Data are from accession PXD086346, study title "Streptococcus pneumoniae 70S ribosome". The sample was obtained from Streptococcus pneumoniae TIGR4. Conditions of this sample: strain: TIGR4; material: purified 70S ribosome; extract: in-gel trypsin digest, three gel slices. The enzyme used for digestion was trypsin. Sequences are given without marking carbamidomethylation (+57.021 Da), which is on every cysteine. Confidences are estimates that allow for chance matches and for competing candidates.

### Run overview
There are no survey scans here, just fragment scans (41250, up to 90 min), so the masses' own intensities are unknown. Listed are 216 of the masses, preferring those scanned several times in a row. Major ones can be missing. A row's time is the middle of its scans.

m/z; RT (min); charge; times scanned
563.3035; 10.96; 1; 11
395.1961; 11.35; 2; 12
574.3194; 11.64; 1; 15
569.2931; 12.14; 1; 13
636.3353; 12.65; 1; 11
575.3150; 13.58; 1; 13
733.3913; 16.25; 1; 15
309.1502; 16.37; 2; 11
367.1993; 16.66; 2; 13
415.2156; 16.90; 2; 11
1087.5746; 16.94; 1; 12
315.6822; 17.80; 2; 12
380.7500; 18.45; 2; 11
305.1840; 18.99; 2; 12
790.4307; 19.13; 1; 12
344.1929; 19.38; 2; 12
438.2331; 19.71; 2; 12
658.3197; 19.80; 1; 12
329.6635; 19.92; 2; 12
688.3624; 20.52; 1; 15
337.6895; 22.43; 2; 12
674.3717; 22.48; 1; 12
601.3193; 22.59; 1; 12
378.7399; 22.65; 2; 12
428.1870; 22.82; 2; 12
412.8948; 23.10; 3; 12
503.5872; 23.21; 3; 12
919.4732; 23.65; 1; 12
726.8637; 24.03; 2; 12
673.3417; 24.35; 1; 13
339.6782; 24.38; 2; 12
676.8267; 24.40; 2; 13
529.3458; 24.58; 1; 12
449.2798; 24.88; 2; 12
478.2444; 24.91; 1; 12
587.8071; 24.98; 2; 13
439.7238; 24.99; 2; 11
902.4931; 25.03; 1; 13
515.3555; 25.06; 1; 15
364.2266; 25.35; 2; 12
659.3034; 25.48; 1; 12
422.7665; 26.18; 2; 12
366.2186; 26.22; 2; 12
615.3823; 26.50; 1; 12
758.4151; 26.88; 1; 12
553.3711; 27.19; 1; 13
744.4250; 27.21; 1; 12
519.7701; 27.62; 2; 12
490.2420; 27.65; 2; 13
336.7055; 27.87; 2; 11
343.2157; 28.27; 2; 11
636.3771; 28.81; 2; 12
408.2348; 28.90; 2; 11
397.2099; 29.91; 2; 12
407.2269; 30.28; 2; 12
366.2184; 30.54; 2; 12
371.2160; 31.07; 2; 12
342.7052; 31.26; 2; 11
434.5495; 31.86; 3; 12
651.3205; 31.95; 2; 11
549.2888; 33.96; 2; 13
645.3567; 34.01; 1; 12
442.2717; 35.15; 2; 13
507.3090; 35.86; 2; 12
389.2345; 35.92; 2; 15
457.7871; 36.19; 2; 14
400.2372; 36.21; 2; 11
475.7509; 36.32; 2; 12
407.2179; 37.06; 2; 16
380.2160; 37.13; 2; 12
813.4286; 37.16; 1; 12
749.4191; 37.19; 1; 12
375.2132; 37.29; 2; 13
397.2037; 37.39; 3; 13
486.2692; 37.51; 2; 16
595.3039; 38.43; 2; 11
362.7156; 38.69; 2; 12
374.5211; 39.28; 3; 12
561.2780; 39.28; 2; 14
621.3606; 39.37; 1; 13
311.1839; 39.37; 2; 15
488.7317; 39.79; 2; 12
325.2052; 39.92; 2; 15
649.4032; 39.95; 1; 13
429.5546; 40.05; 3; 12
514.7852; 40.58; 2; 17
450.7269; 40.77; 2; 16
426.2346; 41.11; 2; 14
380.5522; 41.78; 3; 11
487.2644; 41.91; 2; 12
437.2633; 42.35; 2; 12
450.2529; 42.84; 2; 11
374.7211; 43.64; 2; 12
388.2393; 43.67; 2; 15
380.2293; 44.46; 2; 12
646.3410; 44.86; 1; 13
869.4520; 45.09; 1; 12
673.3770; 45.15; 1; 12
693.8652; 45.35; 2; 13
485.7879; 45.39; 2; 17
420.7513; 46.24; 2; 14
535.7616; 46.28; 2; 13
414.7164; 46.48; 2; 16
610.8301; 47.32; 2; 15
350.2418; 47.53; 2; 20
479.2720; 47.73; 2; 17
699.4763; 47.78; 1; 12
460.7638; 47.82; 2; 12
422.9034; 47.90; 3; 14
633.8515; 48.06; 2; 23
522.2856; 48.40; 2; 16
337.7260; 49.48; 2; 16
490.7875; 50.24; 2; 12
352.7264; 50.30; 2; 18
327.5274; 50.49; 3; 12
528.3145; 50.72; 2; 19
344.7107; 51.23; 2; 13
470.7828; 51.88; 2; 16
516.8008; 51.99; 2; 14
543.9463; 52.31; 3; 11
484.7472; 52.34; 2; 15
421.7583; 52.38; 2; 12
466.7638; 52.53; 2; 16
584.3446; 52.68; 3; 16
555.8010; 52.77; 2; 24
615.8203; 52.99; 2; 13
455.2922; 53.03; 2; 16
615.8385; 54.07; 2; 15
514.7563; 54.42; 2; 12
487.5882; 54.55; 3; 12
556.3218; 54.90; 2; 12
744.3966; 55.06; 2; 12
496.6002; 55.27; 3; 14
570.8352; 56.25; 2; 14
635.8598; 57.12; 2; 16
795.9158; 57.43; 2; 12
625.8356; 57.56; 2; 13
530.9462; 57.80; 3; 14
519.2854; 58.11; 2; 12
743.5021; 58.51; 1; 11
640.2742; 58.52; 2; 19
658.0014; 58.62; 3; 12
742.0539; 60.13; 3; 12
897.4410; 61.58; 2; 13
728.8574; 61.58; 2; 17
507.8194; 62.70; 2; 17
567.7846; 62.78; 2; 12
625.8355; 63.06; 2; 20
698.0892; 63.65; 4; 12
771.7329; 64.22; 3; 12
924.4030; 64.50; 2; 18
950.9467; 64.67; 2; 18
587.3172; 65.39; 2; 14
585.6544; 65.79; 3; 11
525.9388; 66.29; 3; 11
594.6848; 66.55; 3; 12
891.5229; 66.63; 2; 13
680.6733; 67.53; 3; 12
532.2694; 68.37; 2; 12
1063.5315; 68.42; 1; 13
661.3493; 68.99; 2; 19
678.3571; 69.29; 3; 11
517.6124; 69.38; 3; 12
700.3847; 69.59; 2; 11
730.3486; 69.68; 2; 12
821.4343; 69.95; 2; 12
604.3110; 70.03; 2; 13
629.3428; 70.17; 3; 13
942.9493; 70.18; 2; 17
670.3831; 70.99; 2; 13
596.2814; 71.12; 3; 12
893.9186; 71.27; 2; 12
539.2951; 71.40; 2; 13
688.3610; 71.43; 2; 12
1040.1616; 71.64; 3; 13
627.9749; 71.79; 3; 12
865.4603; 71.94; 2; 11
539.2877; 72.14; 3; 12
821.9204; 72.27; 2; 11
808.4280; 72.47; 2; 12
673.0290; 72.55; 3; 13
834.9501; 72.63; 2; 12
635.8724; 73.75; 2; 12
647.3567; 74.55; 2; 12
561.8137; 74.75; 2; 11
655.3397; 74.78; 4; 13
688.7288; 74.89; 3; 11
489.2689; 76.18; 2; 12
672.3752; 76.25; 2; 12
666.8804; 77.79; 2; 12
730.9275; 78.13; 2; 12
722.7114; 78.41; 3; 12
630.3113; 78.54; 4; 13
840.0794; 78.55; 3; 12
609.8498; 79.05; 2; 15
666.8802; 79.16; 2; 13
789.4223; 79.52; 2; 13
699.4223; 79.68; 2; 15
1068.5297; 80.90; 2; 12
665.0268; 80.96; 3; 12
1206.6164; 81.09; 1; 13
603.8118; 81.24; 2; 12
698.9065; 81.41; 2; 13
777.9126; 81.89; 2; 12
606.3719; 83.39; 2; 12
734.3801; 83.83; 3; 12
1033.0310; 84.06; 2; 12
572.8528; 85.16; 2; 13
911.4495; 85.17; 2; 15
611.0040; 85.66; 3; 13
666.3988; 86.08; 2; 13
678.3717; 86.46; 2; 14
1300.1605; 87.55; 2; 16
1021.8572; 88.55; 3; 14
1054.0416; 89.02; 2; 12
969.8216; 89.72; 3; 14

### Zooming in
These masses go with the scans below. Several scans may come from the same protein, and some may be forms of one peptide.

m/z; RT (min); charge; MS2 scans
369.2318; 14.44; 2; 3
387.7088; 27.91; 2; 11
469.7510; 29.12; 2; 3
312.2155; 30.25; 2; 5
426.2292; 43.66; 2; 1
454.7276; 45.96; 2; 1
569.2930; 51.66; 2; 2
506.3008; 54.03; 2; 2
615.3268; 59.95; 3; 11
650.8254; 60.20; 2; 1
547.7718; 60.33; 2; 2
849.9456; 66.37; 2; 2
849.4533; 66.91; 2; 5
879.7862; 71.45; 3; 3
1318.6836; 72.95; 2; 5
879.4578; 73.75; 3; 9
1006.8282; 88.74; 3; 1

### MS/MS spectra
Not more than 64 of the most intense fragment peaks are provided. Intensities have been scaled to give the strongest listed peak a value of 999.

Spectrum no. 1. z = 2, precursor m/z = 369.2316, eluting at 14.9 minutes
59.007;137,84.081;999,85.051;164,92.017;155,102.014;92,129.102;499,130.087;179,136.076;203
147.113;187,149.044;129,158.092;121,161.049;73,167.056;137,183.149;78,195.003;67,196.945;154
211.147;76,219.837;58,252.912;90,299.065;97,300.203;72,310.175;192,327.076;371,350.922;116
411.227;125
Fragment matches: none made
Top hit: unassigned

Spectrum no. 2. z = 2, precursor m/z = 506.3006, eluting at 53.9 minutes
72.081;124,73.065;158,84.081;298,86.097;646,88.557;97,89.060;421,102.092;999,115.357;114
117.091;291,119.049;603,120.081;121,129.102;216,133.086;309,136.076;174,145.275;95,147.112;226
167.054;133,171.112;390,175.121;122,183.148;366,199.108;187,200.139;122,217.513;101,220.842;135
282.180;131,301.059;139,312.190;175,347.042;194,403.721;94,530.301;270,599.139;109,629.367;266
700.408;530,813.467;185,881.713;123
Fragment matches: Imm-V 72.08, Imm-L/I 86.10, a2 171.11, y1 175.12, b2 199.11, internal PLA 282.18, b3 312.19, y4 530.30, y5 629.37, y6 700.41
Top hit: TPLAVLQNR
Estimated probability: 0.99
Source protein: Sensor protein CiaH (ciaH, P0A4I5)

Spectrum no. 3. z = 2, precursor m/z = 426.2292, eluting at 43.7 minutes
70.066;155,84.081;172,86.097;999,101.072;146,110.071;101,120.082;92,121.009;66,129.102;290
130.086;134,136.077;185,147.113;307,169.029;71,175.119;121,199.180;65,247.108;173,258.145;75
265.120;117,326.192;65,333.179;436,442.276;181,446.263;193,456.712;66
Fragment matches: Imm-K-NH3 84.08, Imm-L/I 86.10, y1-H2O 129.10, y1-NH3 130.09, Imm-Y 136.08, y1 147.11, y2-H2O 258.15, a2 265.12, y3 333.18, y4 446.26
Top hit: EYLIGEK
Estimated probability: 0.70
Source protein: Glycosyl transferase, family 2 (SP_1365, A0A0H2UQP1), if the peptide is right

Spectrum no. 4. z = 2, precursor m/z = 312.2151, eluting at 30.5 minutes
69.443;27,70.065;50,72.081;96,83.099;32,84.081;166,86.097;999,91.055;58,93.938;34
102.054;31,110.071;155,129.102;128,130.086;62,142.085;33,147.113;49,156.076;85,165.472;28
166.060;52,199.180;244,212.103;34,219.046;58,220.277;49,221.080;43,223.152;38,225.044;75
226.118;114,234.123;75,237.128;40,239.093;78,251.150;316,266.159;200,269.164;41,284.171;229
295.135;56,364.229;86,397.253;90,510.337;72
Fragment matches: none made
Top hit: unidentified

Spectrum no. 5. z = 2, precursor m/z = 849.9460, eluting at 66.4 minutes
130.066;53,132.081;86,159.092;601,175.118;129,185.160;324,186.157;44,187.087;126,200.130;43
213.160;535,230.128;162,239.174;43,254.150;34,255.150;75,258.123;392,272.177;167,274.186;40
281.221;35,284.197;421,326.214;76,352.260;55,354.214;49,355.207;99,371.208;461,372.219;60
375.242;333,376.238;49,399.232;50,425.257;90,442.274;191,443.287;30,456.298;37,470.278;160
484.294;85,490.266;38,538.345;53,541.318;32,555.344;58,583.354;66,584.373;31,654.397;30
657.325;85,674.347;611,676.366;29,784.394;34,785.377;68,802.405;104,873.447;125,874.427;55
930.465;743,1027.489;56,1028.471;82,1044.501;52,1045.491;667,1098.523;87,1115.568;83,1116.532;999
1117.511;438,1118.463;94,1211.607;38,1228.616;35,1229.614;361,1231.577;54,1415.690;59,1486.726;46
Fragment matches: Imm-W 159.09, y1 175.12, b2 213.16, internal AW-CO 230.13, internal AW 258.12, y2 274.19, b3 284.20, internal LAW 371.21, b4 470.28, internal LAWL 484.29, y4 490.27, b5 583.35, b6 654.40, y6-NH3 657.33, y6 674.35, y7-H2O 784.39, y7-NH3 785.38, y7 802.41, y8 873.45, y9 930.47, y10-H2O 1027.49, y10-NH3 1028.47, y10 1045.49, y11-H2O 1098.52, y11 1116.53, y12-H2O 1211.61, y12 1229.61, y13 1415.69, y14 1486.73
Top hit: VLAWLAN(+0.98)GAQPSDTVR
Estimated probability: 0.99
Source protein: Small ribosomal subunit protein bS16 (rpsP, P66444)

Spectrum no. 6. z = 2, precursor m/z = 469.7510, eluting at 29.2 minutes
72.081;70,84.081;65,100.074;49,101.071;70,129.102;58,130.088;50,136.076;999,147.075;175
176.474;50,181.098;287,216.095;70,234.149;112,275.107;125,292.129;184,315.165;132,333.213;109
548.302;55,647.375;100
Fragment matches: Imm-V 72.08, Imm-K-NH3 84.08, Imm-Q 101.07, y1-H2O 129.10, y1-NH3 130.09, Imm-Y 136.08, y2 234.15, b2-NH3 275.11, b2 292.13, internal QVS 315.17, y3 333.21, y5 548.30, y6 647.38
Top hit: YQVSQVSK
Estimated probability: 0.99
Source protein: Sortase SrtA (srtA, A0A4J1ZA50)

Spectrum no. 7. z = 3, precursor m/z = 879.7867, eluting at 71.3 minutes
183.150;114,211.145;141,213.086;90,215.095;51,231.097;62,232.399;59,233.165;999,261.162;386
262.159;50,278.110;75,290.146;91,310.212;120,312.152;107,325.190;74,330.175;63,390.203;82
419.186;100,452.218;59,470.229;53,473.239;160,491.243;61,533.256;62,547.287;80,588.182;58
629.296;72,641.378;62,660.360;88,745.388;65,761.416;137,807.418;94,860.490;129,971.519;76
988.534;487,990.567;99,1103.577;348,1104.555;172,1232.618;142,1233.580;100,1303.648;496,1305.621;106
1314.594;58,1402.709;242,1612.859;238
Fragment matches: internal PL-CO 183.15, internal PL 211.15, internal ET-H2O 213.09, internal ET 231.10, a2 233.17, b2 261.16, y2 290.15, internal PLV 310.21, internal NPL 325.19, b3 390.20, y3 419.19, b4-H2O 473.24, b4 491.24, y4 547.29, y5 660.36, y6 761.42, y7 860.49, y8-NH3 971.52, y8 988.53, y9 1103.58, b10-H2O 1104.56, y10 1232.62, y11 1303.65, y12 1402.71, y14 1612.86
Top hit: FIETVGTYNPLVAEN(+0.98)QVTLKEDR
Estimated probability: 0.98
Source protein: Small ribosomal subunit protein bS16 (rpsP, P66444)

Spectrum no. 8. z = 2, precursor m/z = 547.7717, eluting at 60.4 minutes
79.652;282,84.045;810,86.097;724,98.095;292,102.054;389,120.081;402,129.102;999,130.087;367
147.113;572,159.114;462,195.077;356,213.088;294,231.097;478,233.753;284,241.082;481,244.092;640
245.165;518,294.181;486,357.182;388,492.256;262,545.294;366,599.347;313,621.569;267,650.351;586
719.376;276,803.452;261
Fragment matches: none made
Top hit: no peptide assigned

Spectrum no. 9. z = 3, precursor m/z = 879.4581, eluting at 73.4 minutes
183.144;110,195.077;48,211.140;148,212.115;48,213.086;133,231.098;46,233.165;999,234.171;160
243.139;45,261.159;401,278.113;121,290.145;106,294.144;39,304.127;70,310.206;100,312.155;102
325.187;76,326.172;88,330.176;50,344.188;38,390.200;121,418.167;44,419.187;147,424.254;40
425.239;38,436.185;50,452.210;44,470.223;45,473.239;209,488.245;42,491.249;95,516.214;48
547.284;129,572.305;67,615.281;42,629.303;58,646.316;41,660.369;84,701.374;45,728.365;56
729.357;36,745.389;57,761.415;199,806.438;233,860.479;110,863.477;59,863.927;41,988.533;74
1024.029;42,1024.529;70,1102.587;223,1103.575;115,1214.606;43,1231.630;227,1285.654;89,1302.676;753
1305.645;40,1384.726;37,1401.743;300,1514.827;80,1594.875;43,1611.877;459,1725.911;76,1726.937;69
Against scan 7, the neutral mass is about 0.99 Da lighter. Shared peaks include scan 7's b4, y2, y3, y4, y5, y6, y7 and y8. Moved by the same mass: that scan's y9 to 1102.59, y10 to 1231.63, y11 to 1302.68, y12 to 1401.74, y14 to 1611.88.
Fragment matches: internal ET-H2O 213.09, internal ET 231.10, a2 233.17, b2 261.16, internal YN 278.11, y2 290.15, internal NPL 325.19, b3 390.20, y3 419.19, internal NPLV 424.25, internal GTYN 436.19, b4-H2O 473.24, b4 491.25, y4 547.28, b5-H2O 572.31, y5 660.37, y12²⁺ 701.37, y6 761.42, y14²⁺ 806.44, y7 860.48, y8 988.53, y18²⁺ 1024.03, y18²⁺ iso1 1024.53, y9 1102.59, y10-NH3 1214.61, y10 1231.63, y11-NH3 1285.65, y11 1302.68, y12-NH3 1384.73, y12 1401.74, y13 1514.83, y14-NH3 1594.88, y14 1611.88, y15 1725.91
Top hit: FIETVGTYNPLVAENQVTLKEDR
Estimated probability: 0.99
Source protein: Small ribosomal subunit protein bS16 (rpsP, P66444)

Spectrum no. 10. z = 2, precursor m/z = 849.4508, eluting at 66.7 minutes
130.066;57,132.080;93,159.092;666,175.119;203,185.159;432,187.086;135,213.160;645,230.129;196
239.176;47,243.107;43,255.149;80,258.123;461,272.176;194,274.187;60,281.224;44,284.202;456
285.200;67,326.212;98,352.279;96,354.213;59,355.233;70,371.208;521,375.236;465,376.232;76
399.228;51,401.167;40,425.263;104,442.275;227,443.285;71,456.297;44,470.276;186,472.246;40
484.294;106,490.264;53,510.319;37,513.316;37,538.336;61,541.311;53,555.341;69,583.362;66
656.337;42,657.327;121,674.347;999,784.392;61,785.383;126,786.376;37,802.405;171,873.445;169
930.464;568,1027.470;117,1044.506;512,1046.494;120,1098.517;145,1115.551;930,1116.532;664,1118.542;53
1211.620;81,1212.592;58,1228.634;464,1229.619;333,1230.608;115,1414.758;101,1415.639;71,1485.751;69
Relative to scan 5, the neutral mass is about 0.99 Da lighter. Shared peaks include scan 5's b5, y1, y2, y4, y6, y7, y8 and y9. Moved by the same mass: that scan's y10 to 1044.51, y11 to 1115.55, y12 to 1228.63, y14 to 1485.75.
Fragment matches: Imm-W 159.09, y1 175.12, b2 213.16, internal AW-CO 230.13, internal ANG 243.11, internal AW 258.12, y2 274.19, b3 284.20, internal LAW 371.21, y3 375.24, internal PSDT 401.17, b4 470.28, y4-H2O 472.25, internal LAWL 484.29, y4 490.26, b5 583.36, y6-H2O 656.34, y6-NH3 657.33, y6 674.35, y7-H2O 784.39, y7-NH3 785.38, y7 802.41, y8 873.45, y9 930.46, y10-NH3 1027.47, y10 1044.51, y11-NH3 1098.52, y11 1115.55, y12-NH3 1211.62, y12 1228.63, y14 1485.75
Top hit: VLAWLANGAQPSDTVR
Estimated probability: 0.99
Source protein: Small ribosomal subunit protein bS16 (rpsP, P66444)

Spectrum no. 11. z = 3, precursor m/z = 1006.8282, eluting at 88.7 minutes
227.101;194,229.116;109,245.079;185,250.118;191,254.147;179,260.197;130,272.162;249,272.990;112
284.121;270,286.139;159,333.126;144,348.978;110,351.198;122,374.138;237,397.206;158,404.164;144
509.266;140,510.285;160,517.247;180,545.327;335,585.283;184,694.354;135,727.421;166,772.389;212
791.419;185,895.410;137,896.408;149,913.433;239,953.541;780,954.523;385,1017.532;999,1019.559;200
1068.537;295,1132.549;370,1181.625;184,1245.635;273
Fragment matches: internal EP 227.10, internal LD 229.12, b3-H2O 254.15, y2 260.20, b3 272.16, internal PDA 284.12, internal PTS 286.14, internal PEM(+15.99) 374.14, internal PDAI 397.21, y9²⁺ 509.27, b5 517.25, y5 545.33, internal PTSALD 585.28, y7 791.42, b9-NH3 896.41, b9 913.43, y9 1017.53, y10 1132.55, y11 1245.64
Top hit: ALSMNPDAILFDEPTSALDPEM(+15.99)VGEVLK
Estimated probability: 0.90
Source protein: Amino acid ABC transporter, ATP-binding protein (SP_0452, A0A0H2UNL6)

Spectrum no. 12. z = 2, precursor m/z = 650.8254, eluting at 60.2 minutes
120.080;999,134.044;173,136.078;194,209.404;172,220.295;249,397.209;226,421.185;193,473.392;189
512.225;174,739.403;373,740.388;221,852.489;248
Fragment matches: Imm-F 120.08, Imm-Y 136.08, y3 397.21, y6 739.40, y7 852.49
Top hit: EGDFITIQSYK
Estimated probability: 0.90
Source protein: Nucleoside triphosphate/diphosphate phosphatase (SP_1903, Q97NV6)

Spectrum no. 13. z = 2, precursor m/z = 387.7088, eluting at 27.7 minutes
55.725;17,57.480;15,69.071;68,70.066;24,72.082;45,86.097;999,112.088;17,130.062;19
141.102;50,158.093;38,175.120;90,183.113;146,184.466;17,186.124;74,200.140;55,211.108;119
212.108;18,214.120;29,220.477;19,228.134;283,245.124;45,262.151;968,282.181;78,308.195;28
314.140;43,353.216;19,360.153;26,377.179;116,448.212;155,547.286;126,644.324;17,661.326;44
Fragment matches: Imm-V 72.08, Imm-L/I 86.10, Imm-R-NH3 112.09, y1-NH3 158.09, y1 175.12, internal NV-CO 186.12, a2 200.14, b2-NH3 211.11, internal NV 214.12, b2 228.13, y2-NH3 245.12, y2 262.15, y3-NH3 360.15, y3 377.18, y4 448.21, y5 547.29, y6 661.33
Top hit: INVADSR
Estimated probability: 0.99
Source protein: Small ribosomal subunit protein bS16 (rpsP, P66444)

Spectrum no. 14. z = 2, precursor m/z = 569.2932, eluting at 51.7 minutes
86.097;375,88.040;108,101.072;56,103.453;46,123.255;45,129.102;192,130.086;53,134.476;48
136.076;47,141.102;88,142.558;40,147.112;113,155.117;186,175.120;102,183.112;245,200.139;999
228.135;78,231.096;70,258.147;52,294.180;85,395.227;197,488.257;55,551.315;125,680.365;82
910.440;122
Fragment matches: Imm-L/I 86.10, y1-H2O 129.10, y1-NH3 130.09, y1 147.11, a2 200.14, b2 228.14, internal TE 231.10, y2 294.18, y3 395.23, y5 551.32, y8 910.44
Top hit: NITEEGVTFK
Estimated probability: 0.99
Source protein: Queuine tRNA-ribosyltransferase (tgt, P66907)

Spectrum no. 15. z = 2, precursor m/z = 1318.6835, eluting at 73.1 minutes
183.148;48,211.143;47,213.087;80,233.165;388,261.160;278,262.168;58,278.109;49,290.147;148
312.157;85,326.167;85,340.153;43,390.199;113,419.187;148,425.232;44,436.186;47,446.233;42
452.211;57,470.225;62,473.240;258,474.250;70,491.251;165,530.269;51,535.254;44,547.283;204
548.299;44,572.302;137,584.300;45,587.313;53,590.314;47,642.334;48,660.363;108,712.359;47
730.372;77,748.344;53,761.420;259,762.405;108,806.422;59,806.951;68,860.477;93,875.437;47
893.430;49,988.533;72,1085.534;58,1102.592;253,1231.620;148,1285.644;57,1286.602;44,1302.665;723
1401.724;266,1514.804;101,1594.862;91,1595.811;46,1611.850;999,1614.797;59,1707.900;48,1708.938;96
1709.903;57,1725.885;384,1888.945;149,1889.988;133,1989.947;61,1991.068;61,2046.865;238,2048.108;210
The same neutral mass as scan 9, in a different charge state and at about the same time. The peaks in common include scan 9's y9, y10, y11, y12, y13, y14, y14²⁺ and y15.
Fragment matches: internal PL-CO 183.15, internal PL 211.14, a2 233.17, b2 261.16, internal YN 278.11, y2 290.15, b3 390.20, y3 419.19, b4-H2O 473.24, b4 491.25, y4 547.28, b5-H2O 572.30, b5 590.31, y5 660.36, b7-H2O 730.37, y6 761.42, y14²⁺ 806.42, y7 860.48, b8-H2O 893.43, y8 988.53, y9-NH3 1085.53, y9 1102.59, y10 1231.62, y11-NH3 1285.64, y11 1302.67, y12 1401.72, y13 1514.80, y14-NH3 1594.86, y14 1611.85, y15-H2O 1707.90, y15 1725.89, y16 1888.95
Top hit: FIETVGTYNPLVAENQVTLKEDR
Estimated probability: 0.99
Source protein: Small ribosomal subunit protein bS16 (rpsP, P66444)

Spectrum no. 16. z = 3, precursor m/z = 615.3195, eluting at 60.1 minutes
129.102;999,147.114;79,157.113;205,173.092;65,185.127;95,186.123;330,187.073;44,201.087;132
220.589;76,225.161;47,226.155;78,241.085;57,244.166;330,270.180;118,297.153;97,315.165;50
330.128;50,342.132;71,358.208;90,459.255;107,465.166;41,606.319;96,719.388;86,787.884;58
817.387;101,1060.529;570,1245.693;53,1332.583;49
Fragment matches: a2 129.10, y1 147.11, internal AE-CO 173.09, internal IA 185.13, internal GK 186.12, internal AE 201.09, y2-H2O 226.16, y2 244.17, b3 270.18, internal EGK-H2O 297.15, internal EGK 315.17, internal AEE 330.13, y3 358.21, y4 459.26, y5 606.32, y14²⁺ 787.88, y9 1060.53
Top hit: GVIAEEGKPEDLFTNPK
Estimated probability: 0.90
Source protein: Amino acid ABC transporter, ATP-binding protein (SP_0452, A0A0H2UNL6)

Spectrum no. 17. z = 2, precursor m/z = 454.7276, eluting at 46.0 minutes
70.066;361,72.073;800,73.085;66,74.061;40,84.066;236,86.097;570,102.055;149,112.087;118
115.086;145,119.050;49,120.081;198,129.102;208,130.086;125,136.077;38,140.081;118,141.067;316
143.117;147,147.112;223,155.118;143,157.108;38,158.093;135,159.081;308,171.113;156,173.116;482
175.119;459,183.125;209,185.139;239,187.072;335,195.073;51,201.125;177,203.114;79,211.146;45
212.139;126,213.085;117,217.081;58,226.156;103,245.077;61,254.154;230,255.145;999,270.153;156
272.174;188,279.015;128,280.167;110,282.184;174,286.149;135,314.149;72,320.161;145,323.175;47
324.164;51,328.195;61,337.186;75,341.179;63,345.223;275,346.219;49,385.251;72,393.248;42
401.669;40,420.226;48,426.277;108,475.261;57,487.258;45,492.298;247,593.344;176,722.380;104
Fragment matches: Imm-T 74.06, Imm-L/I 86.10, Imm-E 102.06, Imm-R-NH3 112.09, Imm-F 120.08, y1-H2O 157.11, y1-NH3 158.09, y1 175.12, b2 187.07, y3-NH3 328.20, y3 345.22, y4-NH3 475.26, y4 492.30, y5 593.34, y6 722.38
Top hit: ADETFGIR
Estimated probability: 0.99
Source protein: Queuine tRNA-ribosyltransferase (tgt, P66907)

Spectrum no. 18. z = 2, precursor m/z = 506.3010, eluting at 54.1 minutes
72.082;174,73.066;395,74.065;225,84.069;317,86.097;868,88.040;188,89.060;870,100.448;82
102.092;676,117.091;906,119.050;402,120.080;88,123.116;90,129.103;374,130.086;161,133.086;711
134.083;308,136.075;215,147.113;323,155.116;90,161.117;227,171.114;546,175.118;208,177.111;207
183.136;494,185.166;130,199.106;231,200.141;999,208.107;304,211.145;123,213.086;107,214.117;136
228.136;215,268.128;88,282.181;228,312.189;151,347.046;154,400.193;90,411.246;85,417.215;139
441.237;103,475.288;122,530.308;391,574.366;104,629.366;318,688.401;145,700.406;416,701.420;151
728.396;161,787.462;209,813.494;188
Same precursor as scan 2 and at about the same time. Shared peaks include scan 2's b2, b3, y1, y4, y5 and y6.
Fragment matches: Imm-V 72.08, Imm-L/I 86.10, a2 171.11, y1 175.12, b2 199.11, internal PLA 282.18, b3 312.19, y3-NH3 400.19, y3 417.22, y4 530.31, y5 629.37, y6 700.41, y7 813.49
Top hit: TPLAVLQNR
Estimated probability: 0.99
Source protein: Sensor protein CiaH (ciaH, P0A4I5)

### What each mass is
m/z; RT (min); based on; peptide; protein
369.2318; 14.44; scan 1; unlabelled; -
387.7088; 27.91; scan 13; INVADSR; rpsP
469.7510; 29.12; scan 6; YQVSQVSK; srtA
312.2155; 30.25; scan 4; unlabelled; -
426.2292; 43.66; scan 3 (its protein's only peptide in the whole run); EYLIGEK (uncertain); Glycosyl transferase, family 2 (A0A0H2UQP1), if the peptide is right (rests on one peptide)
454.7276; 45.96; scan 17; ADETFGIR; tgt
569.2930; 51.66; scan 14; NITEEGVTFK; tgt
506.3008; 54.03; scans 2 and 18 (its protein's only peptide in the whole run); TPLAVLQNR; ciaH (rests on one peptide)
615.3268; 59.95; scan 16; GVIAEEGKPEDLFTNPK; Amino acid ABC transporter, ATP-binding protein (A0A0H2UNL6)
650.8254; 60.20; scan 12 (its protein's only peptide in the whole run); EGDFITIQSYK; SP_1903 (rests on one peptide)
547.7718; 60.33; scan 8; unlabelled; -
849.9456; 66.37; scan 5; VLAWLAN(+0.98)GAQPSDTVR; rpsP
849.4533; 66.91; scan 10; VLAWLANGAQPSDTVR; rpsP
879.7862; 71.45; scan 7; FIETVGTYNPLVAEN(+0.98)QVTLKEDR; rpsP
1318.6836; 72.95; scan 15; FIETVGTYNPLVAENQVTLKEDR; rpsP
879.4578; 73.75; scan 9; FIETVGTYNPLVAENQVTLKEDR; rpsP
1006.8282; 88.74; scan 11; ALSMNPDAILFDEPTSALDPEM(+15.99)VGEVLK; Amino acid ABC transporter, ATP-binding protein (A0A0H2UNL6)

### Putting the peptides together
- Scans 5, 7, 9, 10, 13 and 15: 3 peptides of Small ribosomal subunit protein bS16 (rpsP, P66444). These scans cover residues 20-26 and 33-71 of its 90 residues.
- Scans 11 and 16: 2 peptides of Amino acid ABC transporter, ATP-binding protein (SP_0452, A0A0H2UNL6). These scans cover residues 155-182 and 217-233 of its 246 residues.
- Scans 14 and 17: 2 peptides of Queuine tRNA-ribosyltransferase (tgt, P66907). These scans cover residues 110-119 and 327-334 of its 380 residues.